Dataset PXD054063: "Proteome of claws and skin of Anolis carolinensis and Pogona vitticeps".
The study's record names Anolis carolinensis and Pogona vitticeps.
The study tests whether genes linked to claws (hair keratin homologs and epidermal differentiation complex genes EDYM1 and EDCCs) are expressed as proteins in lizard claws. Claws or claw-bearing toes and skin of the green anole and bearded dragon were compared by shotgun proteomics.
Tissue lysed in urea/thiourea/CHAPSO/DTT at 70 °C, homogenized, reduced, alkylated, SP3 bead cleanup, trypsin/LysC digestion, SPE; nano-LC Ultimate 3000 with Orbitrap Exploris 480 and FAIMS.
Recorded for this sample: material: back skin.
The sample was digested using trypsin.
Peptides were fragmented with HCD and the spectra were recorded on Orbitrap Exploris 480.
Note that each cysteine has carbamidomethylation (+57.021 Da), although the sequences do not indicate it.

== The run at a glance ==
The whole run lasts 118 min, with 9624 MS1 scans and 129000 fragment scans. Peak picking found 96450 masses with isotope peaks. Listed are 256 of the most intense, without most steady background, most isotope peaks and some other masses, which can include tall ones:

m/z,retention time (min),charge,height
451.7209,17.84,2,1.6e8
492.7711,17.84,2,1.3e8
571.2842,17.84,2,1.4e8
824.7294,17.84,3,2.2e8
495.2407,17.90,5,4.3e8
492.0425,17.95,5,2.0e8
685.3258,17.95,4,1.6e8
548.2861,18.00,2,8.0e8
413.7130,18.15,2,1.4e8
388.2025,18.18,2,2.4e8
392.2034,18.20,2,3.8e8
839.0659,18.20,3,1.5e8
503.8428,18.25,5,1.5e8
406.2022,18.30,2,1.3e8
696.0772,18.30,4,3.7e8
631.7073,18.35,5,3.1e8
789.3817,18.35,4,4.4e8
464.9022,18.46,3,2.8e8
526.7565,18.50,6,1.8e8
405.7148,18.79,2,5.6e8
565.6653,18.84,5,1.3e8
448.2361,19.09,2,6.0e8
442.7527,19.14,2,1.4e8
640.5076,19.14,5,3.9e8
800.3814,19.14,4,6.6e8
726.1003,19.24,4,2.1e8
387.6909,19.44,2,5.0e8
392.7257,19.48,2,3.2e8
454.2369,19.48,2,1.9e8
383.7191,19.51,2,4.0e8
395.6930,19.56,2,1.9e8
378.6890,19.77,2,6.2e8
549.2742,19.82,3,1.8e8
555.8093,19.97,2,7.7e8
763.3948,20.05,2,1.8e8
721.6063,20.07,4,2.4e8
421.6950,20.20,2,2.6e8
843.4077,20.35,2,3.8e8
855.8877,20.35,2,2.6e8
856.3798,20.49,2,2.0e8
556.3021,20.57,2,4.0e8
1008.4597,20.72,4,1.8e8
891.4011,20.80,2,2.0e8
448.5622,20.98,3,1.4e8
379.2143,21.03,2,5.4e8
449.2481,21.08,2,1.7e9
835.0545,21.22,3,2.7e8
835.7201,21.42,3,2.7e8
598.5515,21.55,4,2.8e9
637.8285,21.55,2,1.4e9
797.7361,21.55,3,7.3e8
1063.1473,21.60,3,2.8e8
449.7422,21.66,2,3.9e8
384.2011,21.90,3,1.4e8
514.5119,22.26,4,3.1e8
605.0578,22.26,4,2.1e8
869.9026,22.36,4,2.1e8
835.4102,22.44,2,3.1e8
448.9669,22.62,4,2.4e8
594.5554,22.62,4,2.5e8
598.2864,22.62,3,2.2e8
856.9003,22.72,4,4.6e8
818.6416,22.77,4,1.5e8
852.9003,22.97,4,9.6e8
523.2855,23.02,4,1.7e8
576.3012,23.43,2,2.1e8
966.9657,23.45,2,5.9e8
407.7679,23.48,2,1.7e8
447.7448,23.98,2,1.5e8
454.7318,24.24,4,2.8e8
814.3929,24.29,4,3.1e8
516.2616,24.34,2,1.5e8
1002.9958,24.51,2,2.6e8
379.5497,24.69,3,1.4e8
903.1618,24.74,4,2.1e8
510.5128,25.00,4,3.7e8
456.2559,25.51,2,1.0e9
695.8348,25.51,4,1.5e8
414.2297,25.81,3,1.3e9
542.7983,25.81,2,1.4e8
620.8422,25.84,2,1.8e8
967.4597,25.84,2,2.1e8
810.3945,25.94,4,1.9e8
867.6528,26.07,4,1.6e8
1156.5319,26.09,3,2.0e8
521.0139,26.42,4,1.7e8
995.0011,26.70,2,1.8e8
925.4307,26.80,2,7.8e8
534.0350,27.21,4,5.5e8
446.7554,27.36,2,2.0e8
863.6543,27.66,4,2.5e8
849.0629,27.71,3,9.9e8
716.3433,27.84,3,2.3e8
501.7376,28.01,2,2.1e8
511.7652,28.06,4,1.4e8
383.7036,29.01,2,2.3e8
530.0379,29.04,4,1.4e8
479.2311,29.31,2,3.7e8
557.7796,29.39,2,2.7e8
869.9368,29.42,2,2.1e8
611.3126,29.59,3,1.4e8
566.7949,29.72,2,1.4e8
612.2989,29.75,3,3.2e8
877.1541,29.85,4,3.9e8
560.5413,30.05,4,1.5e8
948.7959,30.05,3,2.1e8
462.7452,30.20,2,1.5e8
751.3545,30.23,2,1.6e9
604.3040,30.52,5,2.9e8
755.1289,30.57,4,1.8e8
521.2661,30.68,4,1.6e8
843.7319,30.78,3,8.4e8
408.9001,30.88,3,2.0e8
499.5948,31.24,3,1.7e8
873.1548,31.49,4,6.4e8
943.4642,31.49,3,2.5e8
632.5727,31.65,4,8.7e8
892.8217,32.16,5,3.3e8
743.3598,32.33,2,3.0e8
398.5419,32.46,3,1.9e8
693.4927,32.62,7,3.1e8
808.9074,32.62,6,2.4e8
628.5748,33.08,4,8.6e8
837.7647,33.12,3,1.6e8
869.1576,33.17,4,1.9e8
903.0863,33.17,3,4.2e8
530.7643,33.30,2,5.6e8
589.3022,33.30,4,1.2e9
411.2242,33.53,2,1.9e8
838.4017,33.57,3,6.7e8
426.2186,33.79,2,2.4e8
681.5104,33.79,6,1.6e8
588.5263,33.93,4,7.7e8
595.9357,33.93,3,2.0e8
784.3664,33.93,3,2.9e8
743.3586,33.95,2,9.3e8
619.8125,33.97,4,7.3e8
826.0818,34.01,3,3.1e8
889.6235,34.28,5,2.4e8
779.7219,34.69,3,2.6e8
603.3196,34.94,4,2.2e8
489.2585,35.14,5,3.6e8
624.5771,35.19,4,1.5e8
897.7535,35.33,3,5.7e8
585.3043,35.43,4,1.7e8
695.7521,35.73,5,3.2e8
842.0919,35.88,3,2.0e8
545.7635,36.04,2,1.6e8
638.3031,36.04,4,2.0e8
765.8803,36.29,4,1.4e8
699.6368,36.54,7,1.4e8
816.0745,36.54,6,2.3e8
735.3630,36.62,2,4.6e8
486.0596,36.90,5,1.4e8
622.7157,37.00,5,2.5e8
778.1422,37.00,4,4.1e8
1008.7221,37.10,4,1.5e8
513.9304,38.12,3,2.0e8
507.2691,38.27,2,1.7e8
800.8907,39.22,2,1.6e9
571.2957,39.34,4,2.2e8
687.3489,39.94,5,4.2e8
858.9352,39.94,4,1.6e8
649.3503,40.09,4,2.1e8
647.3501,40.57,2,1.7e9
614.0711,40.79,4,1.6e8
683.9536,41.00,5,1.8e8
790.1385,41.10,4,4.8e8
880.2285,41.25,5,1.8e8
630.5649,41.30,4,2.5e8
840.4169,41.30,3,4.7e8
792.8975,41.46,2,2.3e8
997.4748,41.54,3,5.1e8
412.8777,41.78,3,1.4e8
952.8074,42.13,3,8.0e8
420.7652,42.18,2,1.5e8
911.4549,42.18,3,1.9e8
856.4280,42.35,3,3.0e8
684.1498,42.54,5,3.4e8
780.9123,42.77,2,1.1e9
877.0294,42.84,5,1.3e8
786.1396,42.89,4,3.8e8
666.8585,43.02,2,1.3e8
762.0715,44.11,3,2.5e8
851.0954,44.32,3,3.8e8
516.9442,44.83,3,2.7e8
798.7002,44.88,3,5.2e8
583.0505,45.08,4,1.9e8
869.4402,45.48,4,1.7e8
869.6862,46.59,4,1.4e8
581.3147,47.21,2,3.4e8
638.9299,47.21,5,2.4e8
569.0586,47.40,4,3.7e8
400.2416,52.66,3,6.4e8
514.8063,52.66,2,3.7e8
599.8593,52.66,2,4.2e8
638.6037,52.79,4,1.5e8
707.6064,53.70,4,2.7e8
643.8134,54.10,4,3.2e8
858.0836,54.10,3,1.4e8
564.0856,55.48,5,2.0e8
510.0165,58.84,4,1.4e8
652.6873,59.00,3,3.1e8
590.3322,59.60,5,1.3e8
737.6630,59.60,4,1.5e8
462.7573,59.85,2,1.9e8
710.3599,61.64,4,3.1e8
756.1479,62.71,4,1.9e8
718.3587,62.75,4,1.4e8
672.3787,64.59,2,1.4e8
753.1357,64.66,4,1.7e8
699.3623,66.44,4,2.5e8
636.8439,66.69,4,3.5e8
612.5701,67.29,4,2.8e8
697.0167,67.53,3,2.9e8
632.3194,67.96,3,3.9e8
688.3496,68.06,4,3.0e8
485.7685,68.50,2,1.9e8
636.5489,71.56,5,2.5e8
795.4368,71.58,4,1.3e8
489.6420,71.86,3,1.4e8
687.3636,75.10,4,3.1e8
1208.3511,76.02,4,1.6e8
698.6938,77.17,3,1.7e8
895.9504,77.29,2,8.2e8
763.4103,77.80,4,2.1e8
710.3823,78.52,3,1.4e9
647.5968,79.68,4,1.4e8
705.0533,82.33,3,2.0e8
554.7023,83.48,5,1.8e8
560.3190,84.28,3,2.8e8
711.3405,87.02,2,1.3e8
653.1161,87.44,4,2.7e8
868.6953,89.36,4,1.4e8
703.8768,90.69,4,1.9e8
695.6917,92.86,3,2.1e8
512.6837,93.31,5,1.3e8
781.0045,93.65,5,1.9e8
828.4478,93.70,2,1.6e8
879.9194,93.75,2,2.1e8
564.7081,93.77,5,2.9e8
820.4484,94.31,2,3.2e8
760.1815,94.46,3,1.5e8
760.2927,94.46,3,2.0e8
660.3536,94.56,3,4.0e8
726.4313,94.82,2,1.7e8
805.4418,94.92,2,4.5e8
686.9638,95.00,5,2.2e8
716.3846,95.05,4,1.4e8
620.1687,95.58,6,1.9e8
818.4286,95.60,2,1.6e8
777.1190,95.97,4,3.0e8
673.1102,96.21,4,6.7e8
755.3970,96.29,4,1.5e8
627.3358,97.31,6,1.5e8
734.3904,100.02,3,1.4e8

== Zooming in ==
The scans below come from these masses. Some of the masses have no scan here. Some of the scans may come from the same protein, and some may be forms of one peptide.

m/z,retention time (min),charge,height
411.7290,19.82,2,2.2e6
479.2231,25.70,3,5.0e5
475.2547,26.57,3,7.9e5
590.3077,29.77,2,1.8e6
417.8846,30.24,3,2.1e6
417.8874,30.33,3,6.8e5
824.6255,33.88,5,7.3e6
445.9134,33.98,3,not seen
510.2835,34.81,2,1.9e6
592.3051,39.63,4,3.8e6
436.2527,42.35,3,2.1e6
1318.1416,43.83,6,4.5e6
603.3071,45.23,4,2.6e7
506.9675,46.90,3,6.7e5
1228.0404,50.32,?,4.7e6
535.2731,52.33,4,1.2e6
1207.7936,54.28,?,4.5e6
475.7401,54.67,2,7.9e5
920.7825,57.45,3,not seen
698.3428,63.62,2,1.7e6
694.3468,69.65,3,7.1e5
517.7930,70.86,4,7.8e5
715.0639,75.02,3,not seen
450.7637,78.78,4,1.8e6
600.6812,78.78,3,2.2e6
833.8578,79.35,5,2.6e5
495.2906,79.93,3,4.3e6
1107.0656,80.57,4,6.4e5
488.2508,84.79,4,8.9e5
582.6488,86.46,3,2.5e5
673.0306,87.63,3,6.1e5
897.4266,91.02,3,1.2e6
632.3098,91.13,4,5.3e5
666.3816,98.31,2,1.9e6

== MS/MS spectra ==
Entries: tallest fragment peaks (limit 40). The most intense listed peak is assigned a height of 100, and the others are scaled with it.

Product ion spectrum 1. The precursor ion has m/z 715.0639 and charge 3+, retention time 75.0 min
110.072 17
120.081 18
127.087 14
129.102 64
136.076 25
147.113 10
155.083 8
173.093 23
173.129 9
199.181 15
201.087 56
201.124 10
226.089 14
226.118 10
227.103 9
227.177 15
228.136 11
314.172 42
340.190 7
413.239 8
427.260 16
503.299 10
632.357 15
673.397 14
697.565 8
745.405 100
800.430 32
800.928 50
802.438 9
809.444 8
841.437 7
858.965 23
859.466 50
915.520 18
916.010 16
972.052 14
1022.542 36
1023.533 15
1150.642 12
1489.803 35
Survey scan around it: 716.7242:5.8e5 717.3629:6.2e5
Identified fragments:
503.299,y4
673.397,y6 +GI
802.438,y7 +E
859.466,y8 +G
1022.542,y9 +Y
1150.642,y10 +K
632.357,y11^2+ +L
1489.803,y13 +PE
745.405,y13^2+
809.444,y14^2+ +Q
858.965,y15^2+ +V
915.520,y16^2+ +I
972.052,y17^2+ +L
201.087,b2 +AE
314.172,b3 +L
427.260,b4 +I
841.437,y8-H2O
800.430,y14-H2O^2+
800.928,y14-NH3^2+
173.093,a2
173.129,int IS-CO
199.181,int LI-CO
201.124,int IS
226.118,int QP
227.103,int PE
227.177,int LI
228.136,int VQ
340.190,int PEL
136.076,imm Y
Possible identities:
* AELIVQPELKYGEGIQISR	99%

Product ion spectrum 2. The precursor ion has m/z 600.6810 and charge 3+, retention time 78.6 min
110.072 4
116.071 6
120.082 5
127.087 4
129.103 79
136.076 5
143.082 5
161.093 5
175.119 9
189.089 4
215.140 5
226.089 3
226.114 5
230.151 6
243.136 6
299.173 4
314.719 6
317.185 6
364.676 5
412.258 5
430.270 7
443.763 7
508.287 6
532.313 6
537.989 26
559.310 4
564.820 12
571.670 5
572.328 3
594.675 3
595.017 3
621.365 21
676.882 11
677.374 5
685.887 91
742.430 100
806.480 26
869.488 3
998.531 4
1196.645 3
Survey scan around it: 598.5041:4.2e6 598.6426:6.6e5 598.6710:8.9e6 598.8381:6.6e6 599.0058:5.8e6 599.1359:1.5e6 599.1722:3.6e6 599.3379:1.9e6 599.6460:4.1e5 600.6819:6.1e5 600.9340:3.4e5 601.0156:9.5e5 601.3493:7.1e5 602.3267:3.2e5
Identified fragments:
175.119,y1 +R
314.719,y5^2+
443.763,y7^2+ +EE
508.287,y8^2+ +E
564.820,y9^2+ +L
621.365,y10^2+ +L
685.887,y11^2+ +E
742.430,y12^2+ +I
806.480,y13^2+ +K
537.989,y13^3+
571.670,y14^3+ +T
189.089,b2 +ST
317.185,b3 +K
430.270,b4 +I
559.310,b5 +E
869.488,y7-NH3
998.531,y8-NH3
676.882,y11-H2O^2+
677.374,y11-NH3^2+
299.173,b3-H2O
412.258,b4-H2O
161.093,a2
594.675,precursor-H2O^3+
595.017,precursor-NH3^3+
215.140,int IE-CO
230.151,int TK
243.136,int IE
Possible identities:
* STKIELLEEELRLAR	99%

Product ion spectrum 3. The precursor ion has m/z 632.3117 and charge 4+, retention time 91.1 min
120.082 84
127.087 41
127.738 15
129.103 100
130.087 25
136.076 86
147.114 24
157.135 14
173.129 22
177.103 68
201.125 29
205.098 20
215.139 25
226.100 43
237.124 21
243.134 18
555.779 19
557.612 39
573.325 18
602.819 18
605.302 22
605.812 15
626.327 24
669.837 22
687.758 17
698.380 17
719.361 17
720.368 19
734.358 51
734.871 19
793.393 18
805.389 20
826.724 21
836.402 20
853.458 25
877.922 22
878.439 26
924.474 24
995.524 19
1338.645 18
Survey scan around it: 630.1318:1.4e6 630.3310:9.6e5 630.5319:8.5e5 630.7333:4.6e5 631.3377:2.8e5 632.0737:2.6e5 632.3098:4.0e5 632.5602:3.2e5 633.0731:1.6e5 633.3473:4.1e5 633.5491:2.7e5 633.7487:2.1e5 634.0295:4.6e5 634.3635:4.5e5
Identified fragments:
147.114,y1 +K
853.458,y7
924.474,y8 +A
995.524,y9 +A
555.779,y10^2+ +D
605.302,y11^2+ +V
1338.645,y12 +E
669.837,y12^2+
734.358,y13^2+ +E
877.922,y16^2+ +STV
205.098,b2 +GF
129.103,y1-H2O
130.087,y1-NH3
177.103,a2
173.129,int VT-CO
201.125,int VT
120.082,imm F
136.076,imm Y
Possible identities:
* GFGFVTYSTVEEVDAAMNARPHK	90%

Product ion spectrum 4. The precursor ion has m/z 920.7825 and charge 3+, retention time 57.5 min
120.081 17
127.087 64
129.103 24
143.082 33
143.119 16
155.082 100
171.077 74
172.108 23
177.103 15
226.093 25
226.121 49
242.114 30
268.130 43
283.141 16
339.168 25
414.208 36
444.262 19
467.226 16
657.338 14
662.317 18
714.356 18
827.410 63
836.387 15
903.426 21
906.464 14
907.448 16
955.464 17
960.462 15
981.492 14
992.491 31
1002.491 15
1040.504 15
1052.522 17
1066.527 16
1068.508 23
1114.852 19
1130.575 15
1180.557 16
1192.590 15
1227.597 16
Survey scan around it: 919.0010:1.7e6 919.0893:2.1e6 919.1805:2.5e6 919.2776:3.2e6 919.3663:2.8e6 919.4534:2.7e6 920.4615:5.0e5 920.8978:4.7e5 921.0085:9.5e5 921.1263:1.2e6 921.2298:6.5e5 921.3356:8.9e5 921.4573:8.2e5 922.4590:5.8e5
Identified fragments: -
Possible identities: unknown

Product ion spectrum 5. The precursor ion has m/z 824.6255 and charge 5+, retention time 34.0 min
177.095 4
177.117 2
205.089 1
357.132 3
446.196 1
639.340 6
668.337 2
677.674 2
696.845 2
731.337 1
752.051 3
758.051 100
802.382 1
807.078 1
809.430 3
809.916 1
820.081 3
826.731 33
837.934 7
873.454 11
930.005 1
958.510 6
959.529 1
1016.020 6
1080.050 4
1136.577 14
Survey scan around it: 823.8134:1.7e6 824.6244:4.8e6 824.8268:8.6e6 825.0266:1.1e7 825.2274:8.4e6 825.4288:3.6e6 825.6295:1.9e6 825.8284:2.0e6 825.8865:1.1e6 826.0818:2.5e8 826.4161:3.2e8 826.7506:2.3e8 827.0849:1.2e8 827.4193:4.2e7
Identified fragments: -
Possible identities: unassigned

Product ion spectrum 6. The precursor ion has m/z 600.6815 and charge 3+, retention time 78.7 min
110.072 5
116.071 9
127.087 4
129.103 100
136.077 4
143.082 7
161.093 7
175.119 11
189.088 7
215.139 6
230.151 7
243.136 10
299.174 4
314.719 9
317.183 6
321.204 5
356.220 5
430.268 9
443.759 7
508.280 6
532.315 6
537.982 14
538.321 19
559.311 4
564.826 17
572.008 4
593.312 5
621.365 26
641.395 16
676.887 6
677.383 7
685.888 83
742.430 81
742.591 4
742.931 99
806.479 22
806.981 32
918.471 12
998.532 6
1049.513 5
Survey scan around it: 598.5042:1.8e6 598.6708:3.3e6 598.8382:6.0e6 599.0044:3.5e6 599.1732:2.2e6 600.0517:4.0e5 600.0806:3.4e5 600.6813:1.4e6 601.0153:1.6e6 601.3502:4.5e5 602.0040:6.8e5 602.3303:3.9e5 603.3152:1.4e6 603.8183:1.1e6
Same precursor as scan 2 and at about the same time. Recurring here: that scan's y5^2+, y7^2+, y8^2+, y9^2+, y10^2+, y11^2+, y12^2+ and y13^2+.
Identified fragments:
175.119,y1 +R
314.719,y5^2+
443.759,y7^2+ +EE
508.280,y8^2+ +E
564.826,y9^2+ +L
621.365,y10^2+ +L
685.888,y11^2+ +E
742.430,y12^2+ +I
806.479,y13^2+ +K
189.088,b2 +ST
317.183,b3 +K
430.268,b4 +I
559.311,b5 +E
998.532,y8-NH3
676.887,y11-H2O^2+
677.383,y11-NH3^2+
299.174,b3-H2O
161.093,a2
215.139,int IE-CO
230.151,int TK
243.136,int IE
356.220,int IEL
742.931,y12^2+ isotope
806.981,y13^2+ isotope
Possible identities:
* STKIELLEEELRLAR	99%

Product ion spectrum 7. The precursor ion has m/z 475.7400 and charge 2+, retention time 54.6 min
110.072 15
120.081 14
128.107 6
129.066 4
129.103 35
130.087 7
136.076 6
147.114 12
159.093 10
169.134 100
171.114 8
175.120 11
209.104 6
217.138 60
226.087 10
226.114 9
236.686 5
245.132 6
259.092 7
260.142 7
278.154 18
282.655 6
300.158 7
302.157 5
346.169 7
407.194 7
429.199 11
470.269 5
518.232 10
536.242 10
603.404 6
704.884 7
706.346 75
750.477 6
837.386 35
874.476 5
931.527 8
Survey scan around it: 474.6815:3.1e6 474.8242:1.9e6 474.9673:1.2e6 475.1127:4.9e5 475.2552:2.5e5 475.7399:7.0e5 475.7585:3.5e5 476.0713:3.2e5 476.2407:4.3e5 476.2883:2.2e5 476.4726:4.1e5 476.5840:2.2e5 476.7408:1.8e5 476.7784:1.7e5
Identified fragments:
147.114,y1 +K
278.154,y2 +M
407.194,y3 +E
536.242,y4 +E
706.346,y6 +GL
837.386,y7 +M
245.132,b2 +LM
302.157,b3 +G
129.103,y1-H2O
130.087,y1-NH3
260.142,y2-H2O
518.232,y4-H2O
217.138,a2
171.114,int GL
259.092,int EE
300.158,int GLE
429.199,int GLEE
Possible identities:
* LMGLEEMK	99%

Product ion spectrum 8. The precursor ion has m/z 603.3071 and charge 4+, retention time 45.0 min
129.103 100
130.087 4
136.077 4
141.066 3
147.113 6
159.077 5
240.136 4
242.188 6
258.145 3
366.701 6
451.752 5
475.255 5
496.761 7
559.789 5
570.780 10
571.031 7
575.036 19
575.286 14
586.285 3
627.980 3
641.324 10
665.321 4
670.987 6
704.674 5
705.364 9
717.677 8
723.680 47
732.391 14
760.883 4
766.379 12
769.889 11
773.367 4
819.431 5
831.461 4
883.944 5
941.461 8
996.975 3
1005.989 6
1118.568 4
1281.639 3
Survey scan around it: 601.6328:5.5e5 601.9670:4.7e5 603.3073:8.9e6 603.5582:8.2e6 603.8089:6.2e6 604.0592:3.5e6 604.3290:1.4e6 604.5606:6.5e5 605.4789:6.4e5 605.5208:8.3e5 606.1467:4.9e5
Identified fragments:
147.113,y1 +K
831.461,y7
1118.568,y10 +SAE
559.789,y10^2+
129.103,y1-H2O
130.087,y1-NH3
258.145,y2-H2O
Possible identities:
* KSPDQEGGRSHLSAENQILSEK	60%

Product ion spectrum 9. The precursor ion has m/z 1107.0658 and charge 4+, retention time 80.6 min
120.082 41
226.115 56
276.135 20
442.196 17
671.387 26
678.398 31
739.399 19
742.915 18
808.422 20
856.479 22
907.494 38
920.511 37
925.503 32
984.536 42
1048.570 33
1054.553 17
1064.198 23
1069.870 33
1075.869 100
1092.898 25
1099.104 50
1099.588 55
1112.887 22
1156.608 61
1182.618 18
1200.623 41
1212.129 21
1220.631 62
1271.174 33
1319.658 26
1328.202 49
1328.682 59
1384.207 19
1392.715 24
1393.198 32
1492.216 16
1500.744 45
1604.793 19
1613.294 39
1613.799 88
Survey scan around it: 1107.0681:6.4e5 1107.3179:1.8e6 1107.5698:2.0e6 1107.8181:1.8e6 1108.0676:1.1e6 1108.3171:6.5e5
Identified fragments:
671.387,y6
678.398,y12^2+
742.915,y13^2+ +E
856.479,y15^2+ +NL
920.511,y16^2+ +Q
984.536,y17^2+ +Q
1048.570,y18^2+ +Q
1099.104,y19^2+ +T
1156.608,y20^2+ +D
1220.631,y21^2+ +Q
1271.174,y22^2+ +T
1328.202,y23^2+ +N
1392.715,y24^2+ +E
1500.744,y26^2+ +SE
1613.294,y28^2+ +PQ
1075.869,y28^3+
739.399,b8
925.503,b10 +SV
1200.623,b12 +FQ
1212.129,y21-NH3^2+
1319.658,y23-NH3^2+
1384.207,y24-NH3^2+
1492.216,y26-NH3^2+
1604.793,y28-NH3^2+
808.422,b9-H2O
907.494,b10-H2O
1054.553,b11-H2O
1182.618,b12-H2O
276.135,int FQ
442.196,int PQSE
120.082,imm F
1613.799,y28^2+ isotope
Possible identities:
* LLGPESAASVFQPQSEENTQDTQQQNLESTRLQVPTAQVR	90%

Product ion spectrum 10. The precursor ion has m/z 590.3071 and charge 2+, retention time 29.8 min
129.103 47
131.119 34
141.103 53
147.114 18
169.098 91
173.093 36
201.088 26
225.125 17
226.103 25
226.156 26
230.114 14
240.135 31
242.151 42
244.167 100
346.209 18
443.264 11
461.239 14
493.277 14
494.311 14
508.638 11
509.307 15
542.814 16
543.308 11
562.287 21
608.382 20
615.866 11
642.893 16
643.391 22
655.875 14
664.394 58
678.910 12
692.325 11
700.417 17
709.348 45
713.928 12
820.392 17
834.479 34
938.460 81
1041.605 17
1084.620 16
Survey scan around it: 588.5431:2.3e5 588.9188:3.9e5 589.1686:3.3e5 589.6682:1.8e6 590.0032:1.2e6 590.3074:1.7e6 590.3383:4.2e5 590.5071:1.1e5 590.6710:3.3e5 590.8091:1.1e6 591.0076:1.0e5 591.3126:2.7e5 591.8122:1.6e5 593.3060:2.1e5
Identified fragments:
147.114,y1 +K
346.209,y3 +AQ
461.239,y4 +D
562.287,y5 +T
709.348,y6 +F
938.460,y8 +TQ
242.151,b2 +IQ
129.103,y1-H2O
692.325,y6-NH3
820.392,y7-NH3
225.125,b2-NH3
Possible identities:
* IQTQFTDAQK	99%

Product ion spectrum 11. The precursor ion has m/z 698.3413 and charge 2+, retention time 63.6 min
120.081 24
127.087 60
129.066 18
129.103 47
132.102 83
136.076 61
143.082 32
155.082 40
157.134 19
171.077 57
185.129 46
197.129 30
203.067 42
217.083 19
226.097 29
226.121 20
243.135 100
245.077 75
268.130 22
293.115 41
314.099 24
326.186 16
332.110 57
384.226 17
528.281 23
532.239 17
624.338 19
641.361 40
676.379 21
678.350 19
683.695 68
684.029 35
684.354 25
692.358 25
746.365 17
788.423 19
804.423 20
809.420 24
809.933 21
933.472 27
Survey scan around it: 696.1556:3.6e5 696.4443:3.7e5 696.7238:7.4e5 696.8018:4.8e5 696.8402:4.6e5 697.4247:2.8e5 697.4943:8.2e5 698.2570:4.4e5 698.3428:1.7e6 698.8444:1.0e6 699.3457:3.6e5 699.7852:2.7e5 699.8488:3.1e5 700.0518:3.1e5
Identified fragments:
132.102,y1 +L
185.129,b2 +LA
384.226,b4 +AQ
528.281,b6 +SG
641.361,b7 +L
804.423,b8 +Y
933.472,b9 +E
243.135,y2-H2O
624.338,b7-NH3
157.134,a2
314.099,int ESD-H2O
332.110,int ESD
136.076,imm Y
Possible identities:
* LAAQSGLYESDEL	99%

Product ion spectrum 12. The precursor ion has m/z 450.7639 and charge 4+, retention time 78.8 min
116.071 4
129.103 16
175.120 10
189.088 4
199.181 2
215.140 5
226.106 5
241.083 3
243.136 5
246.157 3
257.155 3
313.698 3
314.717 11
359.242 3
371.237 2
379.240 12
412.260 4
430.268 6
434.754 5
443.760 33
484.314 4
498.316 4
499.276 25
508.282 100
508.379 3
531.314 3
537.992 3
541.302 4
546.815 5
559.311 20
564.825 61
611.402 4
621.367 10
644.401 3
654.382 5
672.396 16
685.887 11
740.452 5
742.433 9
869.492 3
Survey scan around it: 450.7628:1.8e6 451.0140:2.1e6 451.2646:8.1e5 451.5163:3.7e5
Same neutral mass as scan 6, in a different charge state and at about the same time. Shared peaks include scan 6's y1, y5^2+, y7^2+, y8^2+, y9^2+, y10^2+, y11^2+ and y12^2+.
Identified fragments:
175.120,y1 +R
246.157,y2 +A
359.242,y3 +L
314.717,y5^2+ +LR
379.240,y6^2+ +E
443.760,y7^2+ +E
508.282,y8^2+ +E
564.825,y9^2+ +L
621.367,y10^2+ +L
685.887,y11^2+ +E
742.433,y12^2+ +I
537.992,y13^3+ +K
189.088,b2 +ST
430.268,b4 +KI
559.311,b5 +E
672.396,b6 +L
498.316,y4-NH3
611.402,y5-NH3
740.452,y6-NH3
869.492,y7-NH3
434.754,y7-H2O^2+
499.276,y8-H2O^2+
412.260,b4-H2O
541.302,b5-H2O
654.382,b6-H2O
531.314,a5
644.401,a6
215.140,int IE-CO
243.136,int IE
484.314,int KIEL
Possible identities:
* STKIELLEEELRLAR	99%

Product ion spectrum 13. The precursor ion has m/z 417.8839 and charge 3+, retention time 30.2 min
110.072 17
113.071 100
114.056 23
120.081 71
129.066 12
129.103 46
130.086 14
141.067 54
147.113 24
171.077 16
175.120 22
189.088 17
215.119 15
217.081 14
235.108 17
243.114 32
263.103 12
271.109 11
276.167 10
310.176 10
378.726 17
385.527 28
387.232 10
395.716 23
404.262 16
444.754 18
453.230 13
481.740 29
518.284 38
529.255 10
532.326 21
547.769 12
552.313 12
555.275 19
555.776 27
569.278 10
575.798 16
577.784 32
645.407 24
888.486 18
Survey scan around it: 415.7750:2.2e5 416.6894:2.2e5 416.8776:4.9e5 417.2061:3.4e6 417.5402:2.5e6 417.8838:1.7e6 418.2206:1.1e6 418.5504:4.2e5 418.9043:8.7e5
Identified fragments:
175.120,y1 +R
276.167,y2 +T
404.262,y3 +K
532.326,y4 +Q
645.407,y5 +L
387.232,y6^2+ +Q
888.486,y7 +D
444.754,y7^2+
518.284,y8^2+ +F
575.798,y9^2+ +D
217.081,b2 +TD
378.726,y6-NH3^2+
189.088,a2
120.081,imm F
Possible identities:
* TDFDQLQKTR	99%

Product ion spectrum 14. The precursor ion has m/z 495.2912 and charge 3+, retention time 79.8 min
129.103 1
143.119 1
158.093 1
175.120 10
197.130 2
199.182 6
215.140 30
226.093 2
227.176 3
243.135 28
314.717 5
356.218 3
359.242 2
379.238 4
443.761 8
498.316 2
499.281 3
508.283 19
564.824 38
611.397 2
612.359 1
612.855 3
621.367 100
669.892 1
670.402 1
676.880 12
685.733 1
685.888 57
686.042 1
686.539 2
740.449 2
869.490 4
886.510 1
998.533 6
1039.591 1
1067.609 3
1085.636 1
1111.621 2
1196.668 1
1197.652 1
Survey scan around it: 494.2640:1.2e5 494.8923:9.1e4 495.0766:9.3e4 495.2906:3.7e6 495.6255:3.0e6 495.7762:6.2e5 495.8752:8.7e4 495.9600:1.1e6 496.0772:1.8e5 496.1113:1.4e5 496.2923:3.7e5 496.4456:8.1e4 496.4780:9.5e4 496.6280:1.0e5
Compared with scan 2, the neutral mass is about 316.17 Da lighter. Recurring here: that scan's y1, y5^2+, y7^2+, y8^2+, y9^2+, y10^2+ and y11^2+. Moved by the same mass: that scan's b5 to 243.135 (b2 here).
Identified fragments:
175.120,y1 +R
359.242,y3 +LA
314.717,y5^2+ +LR
379.238,y6^2+ +E
886.510,y7 +E
443.761,y7^2+
508.283,y8^2+ +E
564.824,y9^2+ +L
621.367,y10^2+ +L
685.888,y11^2+ +E
243.135,b2 +IE
356.218,b3 +L
158.093,y1-NH3
498.316,y4-NH3
611.397,y5-NH3
740.449,y6-NH3
869.490,y7-NH3
998.533,y8-NH3
499.281,y8-H2O^2+
1111.621,y9-NH3
612.359,y10-H2O^2+
612.855,y10-NH3^2+
676.880,y11-H2O^2+
215.140,a2
199.182,int LL-CO
227.176,int LL
Possible identities:
* IELLEEELRLAR	99%

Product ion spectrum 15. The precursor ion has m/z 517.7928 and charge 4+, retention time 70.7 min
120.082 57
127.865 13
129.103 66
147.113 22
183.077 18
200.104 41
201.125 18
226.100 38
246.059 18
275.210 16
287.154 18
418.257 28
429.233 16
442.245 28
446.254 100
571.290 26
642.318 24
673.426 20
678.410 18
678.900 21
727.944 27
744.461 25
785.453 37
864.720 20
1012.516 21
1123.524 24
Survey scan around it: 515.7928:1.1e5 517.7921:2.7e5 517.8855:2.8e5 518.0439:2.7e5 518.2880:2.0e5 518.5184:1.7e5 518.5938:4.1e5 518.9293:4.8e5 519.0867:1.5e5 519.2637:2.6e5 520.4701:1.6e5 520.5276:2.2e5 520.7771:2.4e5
Identified fragments:
147.113,y1 +K
275.210,y2 +K
673.426,y6
744.461,y7 +A
678.410,y13^2+
727.944,y14^2+ +V
785.453,y15^2+ +D
200.104,b2 +AQ
129.103,y1-H2O
183.077,b2-NH3
1123.524,b11-NH3
442.245,int DVAR
Possible identities:
* AQADLDVARAEALAAVEVKK	90%

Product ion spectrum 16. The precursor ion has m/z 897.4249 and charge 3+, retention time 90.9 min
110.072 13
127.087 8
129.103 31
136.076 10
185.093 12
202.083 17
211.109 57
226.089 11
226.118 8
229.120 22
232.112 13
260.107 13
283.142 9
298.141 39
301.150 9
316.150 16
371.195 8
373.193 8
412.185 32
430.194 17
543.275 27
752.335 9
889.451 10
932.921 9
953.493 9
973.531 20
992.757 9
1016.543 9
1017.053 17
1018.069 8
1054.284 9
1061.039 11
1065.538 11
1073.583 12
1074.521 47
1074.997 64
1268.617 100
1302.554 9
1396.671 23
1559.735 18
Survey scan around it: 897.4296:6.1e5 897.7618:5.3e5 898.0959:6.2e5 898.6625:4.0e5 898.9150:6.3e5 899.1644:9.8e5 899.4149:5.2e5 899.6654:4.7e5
Identified fragments:
953.493,y7
1268.617,y10 +PSM
1396.671,y11 +Q
1559.735,y12 +Y
932.921,y15^2+ +SSM
229.120,b2 +[Acetyl]-SV
316.150,b3 +S
430.194,b4 +N
543.275,b5 +L
129.103,y1-H2O
211.109,b2-H2O
298.141,b3-H2O
412.185,b4-H2O
185.093,int PS
202.083,int SN
226.118,int QP
283.142,int VSN-H2O
301.150,int VSN
371.195,int PSVS
136.076,imm Y
Possible identities:
* [Acetyl]-SVSNLPSVSSMYQPSMFNYERPK	90%

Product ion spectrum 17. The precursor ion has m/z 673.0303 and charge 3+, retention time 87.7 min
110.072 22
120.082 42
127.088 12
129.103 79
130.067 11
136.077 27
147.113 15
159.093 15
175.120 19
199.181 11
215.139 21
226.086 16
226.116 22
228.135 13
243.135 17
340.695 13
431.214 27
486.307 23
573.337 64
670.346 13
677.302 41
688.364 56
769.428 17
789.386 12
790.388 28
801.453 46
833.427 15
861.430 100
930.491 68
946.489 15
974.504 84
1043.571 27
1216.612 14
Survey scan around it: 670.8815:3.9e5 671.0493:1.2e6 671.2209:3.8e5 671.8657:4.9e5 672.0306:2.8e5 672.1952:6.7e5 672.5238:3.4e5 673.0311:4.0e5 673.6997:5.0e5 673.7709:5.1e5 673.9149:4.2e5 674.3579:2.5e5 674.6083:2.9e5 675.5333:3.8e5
Identified fragments:
175.120,y1 +R
486.307,y4 +PLT
573.337,y5 +S
688.364,y6 +D
801.453,y7 +L
930.491,y8 +E
1043.571,y9 +L
677.302,b5
790.388,b6 +I
861.430,b7 +A
431.214,b7^2+
974.504,b8 +L
1216.612,b10 +LE
670.346,y6-H2O
833.427,a7
215.139,int LT
243.135,int LE
136.077,imm Y
Possible identities:
* RYQNDIALLELDSPLTR	99%

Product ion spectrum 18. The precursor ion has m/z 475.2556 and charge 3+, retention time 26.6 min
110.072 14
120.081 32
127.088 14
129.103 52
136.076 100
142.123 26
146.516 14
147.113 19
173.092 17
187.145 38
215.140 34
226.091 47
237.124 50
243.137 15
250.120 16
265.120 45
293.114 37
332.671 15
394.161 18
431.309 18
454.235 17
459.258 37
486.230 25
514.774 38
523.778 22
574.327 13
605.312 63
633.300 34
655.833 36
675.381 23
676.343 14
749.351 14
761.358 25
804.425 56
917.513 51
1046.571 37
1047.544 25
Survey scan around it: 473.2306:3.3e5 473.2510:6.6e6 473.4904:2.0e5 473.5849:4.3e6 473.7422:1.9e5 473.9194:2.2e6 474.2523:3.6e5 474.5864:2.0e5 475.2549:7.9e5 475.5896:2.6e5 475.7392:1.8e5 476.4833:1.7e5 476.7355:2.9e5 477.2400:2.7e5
Identified fragments:
147.113,y1 +K
431.309,y3 +KR
675.381,y5 +DE
804.425,y6 +E
917.513,y7 +I
459.258,y7^2+
523.778,y8^2+ +E
605.312,y9^2+ +Y
655.833,y10^2+ +T
215.140,b2 +LT
129.103,y1-H2O
514.774,y8-H2O^2+
187.145,a2
237.124,int TY-CO
243.137,int EI
265.120,int TY
293.114,int YE
394.161,int TYE
136.076,imm Y
Possible identities:
* LTYEIEDEKRK	99%

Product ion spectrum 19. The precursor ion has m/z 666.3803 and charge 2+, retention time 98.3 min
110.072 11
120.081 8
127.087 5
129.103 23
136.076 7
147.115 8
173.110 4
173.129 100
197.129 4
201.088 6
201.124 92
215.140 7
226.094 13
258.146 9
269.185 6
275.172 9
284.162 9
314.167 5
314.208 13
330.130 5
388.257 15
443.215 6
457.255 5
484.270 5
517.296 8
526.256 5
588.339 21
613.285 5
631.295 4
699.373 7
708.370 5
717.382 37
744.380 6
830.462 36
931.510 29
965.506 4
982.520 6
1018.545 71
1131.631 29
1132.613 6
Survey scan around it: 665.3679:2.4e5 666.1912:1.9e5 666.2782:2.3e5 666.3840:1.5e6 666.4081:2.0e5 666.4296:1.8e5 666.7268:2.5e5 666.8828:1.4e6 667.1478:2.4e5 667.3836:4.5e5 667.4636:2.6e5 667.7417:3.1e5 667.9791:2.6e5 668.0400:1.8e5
Identified fragments:
147.115,y1 +K
275.172,y2 +Q
388.257,y3 +L
517.296,y4 +E
588.339,y5 +A
717.382,y6 +E
830.462,y7 +L
931.510,y8 +T
1018.545,y9 +S
1131.631,y10 +L
201.124,b2 +SL
314.208,b3 +L
129.103,y1-H2O
258.146,y2-NH3
699.373,y6-H2O
457.255,y8-H2O^2+
173.129,a2
197.129,int TL-H2O
201.088,int EA
215.140,int TL
330.130,int EAE
443.215,int LEAE
Possible identities:
* SLLSTLEAELQK	99%

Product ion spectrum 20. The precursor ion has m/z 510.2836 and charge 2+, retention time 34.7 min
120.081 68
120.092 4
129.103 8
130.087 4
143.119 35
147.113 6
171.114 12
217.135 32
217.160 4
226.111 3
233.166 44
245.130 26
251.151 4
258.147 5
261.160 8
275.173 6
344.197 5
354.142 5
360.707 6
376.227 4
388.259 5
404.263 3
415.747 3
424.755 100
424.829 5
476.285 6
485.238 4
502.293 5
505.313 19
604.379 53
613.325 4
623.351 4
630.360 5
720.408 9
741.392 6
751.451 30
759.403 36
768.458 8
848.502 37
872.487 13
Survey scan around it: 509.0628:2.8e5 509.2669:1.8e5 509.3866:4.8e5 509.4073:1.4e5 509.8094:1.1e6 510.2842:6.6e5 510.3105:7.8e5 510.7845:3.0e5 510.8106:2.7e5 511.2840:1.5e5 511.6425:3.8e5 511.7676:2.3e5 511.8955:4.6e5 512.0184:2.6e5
Identified fragments:
147.113,y1 +K
275.173,y2 +Q
388.259,y3 +L
630.360,y5 +QN
759.403,y6 +E
872.487,y7 +L
261.160,b2 +FL
129.103,y1-H2O
130.087,y1-NH3
258.147,y2-NH3
741.392,y6-H2O
233.166,a2
485.238,int LEQN
120.081,imm F
Possible identities:
* FLEQNLQK	99%
Probably co-isolated: AVPFVTTRK [z=2] - b2 171.114, y3 404.263, y4 505.313, y5 604.379, y6 751.451, y7 848.502

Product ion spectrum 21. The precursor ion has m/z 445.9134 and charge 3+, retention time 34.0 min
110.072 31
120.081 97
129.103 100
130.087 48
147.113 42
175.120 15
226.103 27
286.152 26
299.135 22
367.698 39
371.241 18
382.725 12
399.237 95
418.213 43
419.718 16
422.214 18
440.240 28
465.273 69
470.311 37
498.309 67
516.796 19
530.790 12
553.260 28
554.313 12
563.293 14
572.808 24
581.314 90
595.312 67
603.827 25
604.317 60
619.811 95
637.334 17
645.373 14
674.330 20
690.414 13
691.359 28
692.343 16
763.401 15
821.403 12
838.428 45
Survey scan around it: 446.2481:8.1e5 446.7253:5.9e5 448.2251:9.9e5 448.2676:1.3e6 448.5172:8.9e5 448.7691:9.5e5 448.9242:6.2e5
Identified fragments:
147.113,y1 +K
563.293,y4 +RME
691.359,y5 +Q
838.428,y6 +F
419.718,y6^2+
286.152,b2 +RE
399.237,b3 +L
498.309,b4 +V
645.373,b5 +F
465.273,b7^2+ +QR
530.790,b8^2+ +M
595.312,b9^2+ +E
129.103,y1-H2O
130.087,y1-NH3
674.330,y5-NH3
821.403,y6-NH3
516.796,y8-H2O^2+
581.314,y9-H2O^2+
371.241,a3
470.311,a4
440.240,precursor-NH3^3+
120.081,imm F
Possible identities:
* RELVFQRMEK	99%

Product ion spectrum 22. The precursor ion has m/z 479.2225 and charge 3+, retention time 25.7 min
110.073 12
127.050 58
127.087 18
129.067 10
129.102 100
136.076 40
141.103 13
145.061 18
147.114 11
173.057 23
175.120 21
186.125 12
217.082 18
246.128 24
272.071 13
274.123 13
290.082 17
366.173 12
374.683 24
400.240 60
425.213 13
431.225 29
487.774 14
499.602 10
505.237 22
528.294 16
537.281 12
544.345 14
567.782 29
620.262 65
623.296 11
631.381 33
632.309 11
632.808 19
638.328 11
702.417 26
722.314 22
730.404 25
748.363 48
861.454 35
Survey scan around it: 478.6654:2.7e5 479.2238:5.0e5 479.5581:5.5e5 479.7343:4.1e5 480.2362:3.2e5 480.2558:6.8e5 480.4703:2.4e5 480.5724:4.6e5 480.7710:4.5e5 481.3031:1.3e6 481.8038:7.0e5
Identified fragments:
175.120,y1 +R
505.237,y4 +NSE
620.262,y5 +D
748.363,y6 +K
374.683,y6^2+
861.454,y7 +L
431.225,y7^2+
487.774,y8^2+ +I
567.782,y9^2+ +C
632.309,y10^2+ +E
173.057,b2 +GD
366.173,y6-NH3^2+
623.296,y10-H2O^2+
145.061,a2
Possible identities:
* GDECILKDNSER	99%

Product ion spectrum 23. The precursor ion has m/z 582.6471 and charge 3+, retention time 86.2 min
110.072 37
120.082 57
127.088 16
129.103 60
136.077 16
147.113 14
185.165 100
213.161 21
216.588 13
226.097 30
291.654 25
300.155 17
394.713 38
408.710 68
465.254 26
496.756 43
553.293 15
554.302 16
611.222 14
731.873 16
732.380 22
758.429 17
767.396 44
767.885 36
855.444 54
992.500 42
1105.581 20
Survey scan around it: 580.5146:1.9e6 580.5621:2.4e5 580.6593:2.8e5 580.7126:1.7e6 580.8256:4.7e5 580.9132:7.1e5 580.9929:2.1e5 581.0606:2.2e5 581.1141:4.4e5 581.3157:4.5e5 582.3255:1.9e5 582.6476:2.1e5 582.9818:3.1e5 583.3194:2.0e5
Identified fragments:
855.444,y6
992.500,y7 +H
496.756,y7^2+
1105.581,y8 +I
553.293,y8^2+
731.873,y11^2+ +DLE
767.396,y12^2+ +A
213.161,b2 +VI
185.165,a2
300.155,int IAD
110.072,imm H
120.082,imm F
136.077,imm Y
732.380,y11^2+ isotope
Possible identities:
* VIADLEIHYQEFLR	90%

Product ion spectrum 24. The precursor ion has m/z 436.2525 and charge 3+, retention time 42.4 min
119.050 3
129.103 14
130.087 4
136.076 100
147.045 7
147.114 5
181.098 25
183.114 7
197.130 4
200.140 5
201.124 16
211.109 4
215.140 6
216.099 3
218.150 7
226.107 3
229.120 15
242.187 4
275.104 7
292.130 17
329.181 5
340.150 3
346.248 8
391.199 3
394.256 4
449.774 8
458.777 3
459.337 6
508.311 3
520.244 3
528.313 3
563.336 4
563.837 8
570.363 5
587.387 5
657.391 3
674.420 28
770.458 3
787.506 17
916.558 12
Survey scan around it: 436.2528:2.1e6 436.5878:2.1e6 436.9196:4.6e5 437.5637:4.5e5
Identified fragments:
147.114,y1 +K
218.150,y2 +A
346.248,y3 +K
459.337,y4 +L
587.387,y5 +Q
674.420,y6 +S
787.506,y7 +I
394.256,y7^2+
916.558,y8 +E
458.777,y8^2+
508.311,y9^2+ +V
292.130,b2 +YQ
391.199,b3 +V
520.244,b4 +E
129.103,y1-H2O
130.087,y1-NH3
200.140,y2-H2O
201.124,y2-NH3
570.363,y5-NH3
657.391,y6-NH3
449.774,y8-H2O^2+
563.336,y10-H2O^2+
563.837,y10-NH3^2+
275.104,b2-NH3
211.109,int VE-H2O
216.099,int SQ
229.120,int VE
242.187,int LK
329.181,int ISQ
136.076,imm Y
Possible identities:
* YQVEISQLKAK	99%

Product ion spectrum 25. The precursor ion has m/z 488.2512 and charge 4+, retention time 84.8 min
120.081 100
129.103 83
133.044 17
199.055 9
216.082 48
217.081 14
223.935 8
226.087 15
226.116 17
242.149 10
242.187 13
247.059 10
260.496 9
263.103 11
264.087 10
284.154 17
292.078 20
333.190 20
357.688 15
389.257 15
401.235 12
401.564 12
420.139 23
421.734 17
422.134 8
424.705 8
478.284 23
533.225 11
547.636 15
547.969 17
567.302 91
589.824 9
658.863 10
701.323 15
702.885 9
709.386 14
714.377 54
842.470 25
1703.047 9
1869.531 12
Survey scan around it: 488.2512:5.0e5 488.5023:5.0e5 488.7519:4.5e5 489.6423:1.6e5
Identified fragments:
333.190,y3 +SAR
567.302,y5 +PH
284.154,y5^2+
714.377,y6 +F
357.688,y6^2+
842.470,y7 +K
421.734,y7^2+
478.284,y8^2+ +I
401.235,y10^3+ +FV
658.863,y11^2+ +D
709.386,y12^2+ +T
292.078,b2 +CM
420.139,b3 +Q
533.225,b4 +L
133.044,a1
264.087,a2
217.081,int TD
242.149,int QL
242.187,int IK
263.103,int DF
389.257,int IKF
120.081,imm F
Possible identities:
* CMQLTDFVIKFPHSAR	50%
* CMQLTDFVLKFPHSAR	50%

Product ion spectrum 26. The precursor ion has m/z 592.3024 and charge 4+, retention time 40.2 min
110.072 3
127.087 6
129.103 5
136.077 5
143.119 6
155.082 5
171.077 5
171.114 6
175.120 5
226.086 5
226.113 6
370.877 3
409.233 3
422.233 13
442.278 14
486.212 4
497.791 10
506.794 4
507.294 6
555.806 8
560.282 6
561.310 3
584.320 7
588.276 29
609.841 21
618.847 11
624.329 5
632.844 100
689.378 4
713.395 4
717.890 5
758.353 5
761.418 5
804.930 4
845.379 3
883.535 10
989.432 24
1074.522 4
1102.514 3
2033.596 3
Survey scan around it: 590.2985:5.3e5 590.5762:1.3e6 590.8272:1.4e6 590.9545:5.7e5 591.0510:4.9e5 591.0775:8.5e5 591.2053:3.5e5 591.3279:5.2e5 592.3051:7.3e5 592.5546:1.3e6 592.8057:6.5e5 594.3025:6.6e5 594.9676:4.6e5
Identified fragments: -
Possible identities: no reliable match

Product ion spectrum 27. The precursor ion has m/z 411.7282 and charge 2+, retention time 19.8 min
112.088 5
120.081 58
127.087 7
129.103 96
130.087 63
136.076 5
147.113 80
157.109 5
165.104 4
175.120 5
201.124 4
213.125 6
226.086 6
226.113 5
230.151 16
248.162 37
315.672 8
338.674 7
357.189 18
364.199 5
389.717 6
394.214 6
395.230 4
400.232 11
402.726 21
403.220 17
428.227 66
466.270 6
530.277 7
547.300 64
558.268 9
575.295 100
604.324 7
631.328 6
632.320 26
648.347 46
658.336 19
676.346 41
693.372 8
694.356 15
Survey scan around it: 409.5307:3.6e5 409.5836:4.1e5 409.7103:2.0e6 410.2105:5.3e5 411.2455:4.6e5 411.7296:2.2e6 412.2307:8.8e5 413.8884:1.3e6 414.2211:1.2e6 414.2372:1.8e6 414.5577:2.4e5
Identified fragments:
147.113,y1 +K
248.162,y2 +T
395.230,y3 +F
466.270,y4 +A
357.189,b3 +RAE
428.227,b4 +A
575.295,b5 +F
676.346,b6 +T
338.674,b6^2+
129.103,y1-H2O
130.087,y1-NH3
230.151,y2-H2O
558.268,b5-NH3
658.336,b6-H2O
400.232,a4
547.300,a5
648.347,a6
402.726,precursor-H2O^2+
403.220,precursor-NH3^2+
112.088,imm R-NH3
120.081,imm F
Possible identities:
* RAEAFTK	70%

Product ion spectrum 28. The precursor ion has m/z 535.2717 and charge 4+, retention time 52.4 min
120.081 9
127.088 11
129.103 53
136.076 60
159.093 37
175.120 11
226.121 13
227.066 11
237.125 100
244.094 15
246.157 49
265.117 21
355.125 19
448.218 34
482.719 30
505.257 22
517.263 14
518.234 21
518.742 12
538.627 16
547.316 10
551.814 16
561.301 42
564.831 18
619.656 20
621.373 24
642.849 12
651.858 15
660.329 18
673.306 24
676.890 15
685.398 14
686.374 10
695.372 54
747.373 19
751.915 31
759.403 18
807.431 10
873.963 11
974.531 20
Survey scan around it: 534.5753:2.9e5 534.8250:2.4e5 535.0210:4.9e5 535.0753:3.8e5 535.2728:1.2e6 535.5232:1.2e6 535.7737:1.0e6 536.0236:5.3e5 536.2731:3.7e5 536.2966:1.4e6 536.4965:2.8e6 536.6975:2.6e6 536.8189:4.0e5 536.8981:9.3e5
Identified fragments:
175.120,y1 +R
246.157,y2 +A
448.218,y4 +SD
561.301,y5 +I
747.373,y6 +W
551.814,y9^2+ +LNK
265.117,b2 +TY
673.306,b5 +RDH
482.719,b7^2+ +YQ
518.234,b8^2+ +A
642.849,y11-NH3^2+
237.125,a2
136.076,imm Y
159.093,imm W
Possible identities:
* TYRDHYQALNKWISDAR as its M+1 isotope	95%

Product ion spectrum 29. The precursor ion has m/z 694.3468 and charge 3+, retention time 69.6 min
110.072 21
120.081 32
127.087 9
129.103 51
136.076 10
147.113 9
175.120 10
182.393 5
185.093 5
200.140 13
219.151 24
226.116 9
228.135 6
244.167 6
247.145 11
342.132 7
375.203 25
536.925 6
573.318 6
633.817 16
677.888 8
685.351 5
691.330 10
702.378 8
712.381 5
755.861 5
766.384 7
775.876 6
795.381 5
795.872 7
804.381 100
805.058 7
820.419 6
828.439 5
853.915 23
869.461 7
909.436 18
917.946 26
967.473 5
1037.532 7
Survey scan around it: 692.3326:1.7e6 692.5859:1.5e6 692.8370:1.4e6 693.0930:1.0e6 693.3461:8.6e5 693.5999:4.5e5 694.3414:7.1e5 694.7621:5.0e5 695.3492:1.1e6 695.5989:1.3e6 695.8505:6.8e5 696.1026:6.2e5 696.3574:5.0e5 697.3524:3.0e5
Identified fragments:
175.120,y1 +R
633.817,y10^2+
691.330,y11^2+ +D
755.861,y12^2+ +E
804.381,y13^2+ +P
853.915,y14^2+ +V
917.946,y15^2+ +Q
967.473,y16^2+ +V
247.145,b2 +FV
375.203,b3 +Q
795.381,y13-H2O^2+
795.872,y13-NH3^2+
909.436,y15-NH3^2+
219.151,a2
200.140,int VQ-CO
228.135,int VQ
342.132,int PED
120.081,imm F
Possible identities:
* FVQVPEDITVEEGRFCR	99%

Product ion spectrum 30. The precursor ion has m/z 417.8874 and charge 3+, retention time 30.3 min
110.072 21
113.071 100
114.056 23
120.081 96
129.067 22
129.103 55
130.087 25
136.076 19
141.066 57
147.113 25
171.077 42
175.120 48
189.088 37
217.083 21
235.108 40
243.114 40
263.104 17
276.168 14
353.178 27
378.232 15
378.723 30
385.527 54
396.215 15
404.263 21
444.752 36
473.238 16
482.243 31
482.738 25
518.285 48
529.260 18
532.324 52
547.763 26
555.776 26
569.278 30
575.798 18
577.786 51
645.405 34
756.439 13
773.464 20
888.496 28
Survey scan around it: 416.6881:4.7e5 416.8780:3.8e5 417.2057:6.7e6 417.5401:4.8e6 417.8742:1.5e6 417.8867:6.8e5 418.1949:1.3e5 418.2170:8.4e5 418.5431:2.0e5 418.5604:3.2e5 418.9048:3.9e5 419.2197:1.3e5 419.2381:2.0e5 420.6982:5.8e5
Same precursor as scan 13 and at about the same time. Recurring here: scan 13's y2, y3, y4, y5, y7, y7^2+, y8^2+ and y9^2+.
Identified fragments:
175.120,y1 +R
276.168,y2 +T
404.263,y3 +K
532.324,y4 +Q
645.405,y5 +L
773.464,y6 +Q
888.496,y7 +D
444.752,y7^2+
518.285,y8^2+ +F
575.798,y9^2+ +D
217.083,b2 +TD
756.439,y6-NH3
378.232,y6-H2O^2+
378.723,y6-NH3^2+
189.088,a2
120.081,imm F
Possible identities:
* TDFDQLQKTR	90%

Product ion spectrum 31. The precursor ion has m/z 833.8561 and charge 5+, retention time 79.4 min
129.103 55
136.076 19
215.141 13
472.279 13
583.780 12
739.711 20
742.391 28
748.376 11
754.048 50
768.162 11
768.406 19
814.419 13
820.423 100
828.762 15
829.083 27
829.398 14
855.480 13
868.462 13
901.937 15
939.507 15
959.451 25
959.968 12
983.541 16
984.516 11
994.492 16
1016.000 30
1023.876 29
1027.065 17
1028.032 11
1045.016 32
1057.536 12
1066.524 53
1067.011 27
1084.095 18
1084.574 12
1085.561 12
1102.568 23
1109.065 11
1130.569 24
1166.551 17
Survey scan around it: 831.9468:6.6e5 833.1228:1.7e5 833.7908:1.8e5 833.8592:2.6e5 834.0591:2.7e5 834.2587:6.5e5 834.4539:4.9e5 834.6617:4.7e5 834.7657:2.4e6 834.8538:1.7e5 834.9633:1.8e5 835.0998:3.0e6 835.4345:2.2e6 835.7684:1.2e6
Identified fragments:
984.516,y10
1085.561,y11 +T
1023.876,y28^3+
742.391,b6
855.480,b7 +I
983.541,b8 +Q
129.103,y1-H2O
136.076,imm Y
Possible identities:
* HYQTLVIQLPGYQQQQRPQPPPQIIQTEVTHVGSAGK	60%

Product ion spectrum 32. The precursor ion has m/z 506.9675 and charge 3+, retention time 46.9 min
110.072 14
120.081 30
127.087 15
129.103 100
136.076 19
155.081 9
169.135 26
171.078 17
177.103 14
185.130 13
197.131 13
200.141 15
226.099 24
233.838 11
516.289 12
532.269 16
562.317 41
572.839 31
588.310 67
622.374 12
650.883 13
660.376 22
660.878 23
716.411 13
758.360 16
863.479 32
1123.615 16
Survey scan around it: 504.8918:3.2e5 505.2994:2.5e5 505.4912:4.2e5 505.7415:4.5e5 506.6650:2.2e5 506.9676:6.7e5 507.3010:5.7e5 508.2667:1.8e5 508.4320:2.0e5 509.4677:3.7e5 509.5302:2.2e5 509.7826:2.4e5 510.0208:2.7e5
Identified fragments:
588.310,y5
716.411,y6 +K
863.479,y7 +F
1123.615,y9 +FI
562.317,y9^2+
660.376,y11^2+ +PV
200.141,b2 +KA
622.374,b11^2+
120.081,imm F
660.878,y11^2+ isotope
Possible identities:
* KAPVFIFKPQSTR	99%

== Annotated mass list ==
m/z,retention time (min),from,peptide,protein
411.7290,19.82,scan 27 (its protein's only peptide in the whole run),RAEAFTK (uncertain),"exo-alpha-sialidase (A0ABM5FVW9), if the peptide is right (rests on one peptide)"
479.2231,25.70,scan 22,GDECILKDNSER,DSP
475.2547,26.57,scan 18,LTYEIEDEKRK,DSP
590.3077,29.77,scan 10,IQTQFTDAQK,DSP
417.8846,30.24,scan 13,TDFDQLQKTR,DSP
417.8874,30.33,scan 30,TDFDQLQKTR,DSP
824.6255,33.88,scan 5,unassigned,-
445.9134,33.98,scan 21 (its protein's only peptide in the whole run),RELVFQRMEK,Vitamin D3 hydroxylase-associated protein-like (A0ABM5G7Q6) (rests on one peptide)
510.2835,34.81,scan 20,FLEQNLQK,DSP
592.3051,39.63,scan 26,unassigned,-
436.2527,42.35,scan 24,YQVEISQLKAK,DSP
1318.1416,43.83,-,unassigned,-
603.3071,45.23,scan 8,KSPDQEGGRSHLSAENQILSEK (uncertain),"Trichohyalin-like (A0ABM5GR66), if the peptide is right"
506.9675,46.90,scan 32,KAPVFIFKPQSTR,MYOT
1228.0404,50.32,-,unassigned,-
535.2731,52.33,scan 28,TYRDHYQALNKWISDAR as its M+1 isotope,DSP
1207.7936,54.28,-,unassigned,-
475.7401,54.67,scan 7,LMGLEEMK,DSP
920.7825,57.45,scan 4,unassigned,-
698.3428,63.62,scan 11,LAAQSGLYESDEL,MYOT
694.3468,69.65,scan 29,FVQVPEDITVEEGRFCR,MYOT
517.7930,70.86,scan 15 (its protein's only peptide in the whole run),AQADLDVARAEALAAVEVKK,MVP (rests on one peptide)
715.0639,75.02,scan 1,AELIVQPELKYGEGIQISR,DSP
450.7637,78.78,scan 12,STKIELLEEELRLAR,DSP
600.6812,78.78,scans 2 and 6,STKIELLEEELRLAR,DSP
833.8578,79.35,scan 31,HYQTLVIQLPGYQQQQRPQPPPQIIQTEVTHVGSAGK (uncertain),"DSP, if the peptide is right"
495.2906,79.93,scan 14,IELLEEELRLAR,DSP
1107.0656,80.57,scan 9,LLGPESAASVFQPQSEENTQDTQQQNLESTRLQVPTAQVR,MYOT
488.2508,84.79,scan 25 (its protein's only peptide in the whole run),CMQLTDFVIKFPHSAR (I or L uncertain),RPL14 (rests on one peptide)
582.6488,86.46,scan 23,VIADLEIHYQEFLR,DSP
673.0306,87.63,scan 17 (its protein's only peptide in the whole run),RYQNDIALLELDSPLTR,Coagulation factor IX-like (A0A6J0UIC3) (rests on one peptide)
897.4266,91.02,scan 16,[Acetyl]-SVSNLPSVSSMYQPSMFNYERPK,MYOT
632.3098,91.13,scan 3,GFGFVTYSTVEEVDAAMNARPHK,HNRNPA1
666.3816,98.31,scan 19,SLLSTLEAELQK,DSP

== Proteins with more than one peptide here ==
- Scans 1, 2, 6, 7, 10, 12, 13, 14, 18, 19, 20, 22, 23, 24, 28 and 30: 13 peptides of Desmoplakin isoform X1 (DSP, A0ABM5GAM5). These scans cover residues 110-128, 502-513, 602-615, 631-640, 849-860, 916-932, 1057-1071, 1083-1109, 1140-1150 and 1163-1172 of its 2882 residues. Scan 31 may belong here too.
- Scans 9, 11, 16, 29 and 32: 5 peptides of Myotilin isoform X5 (MYOT, A0A6J0STY3). These scans cover residues 2-24, 207-246, 270-286, 365-377 and 505-517 of its 517 residues.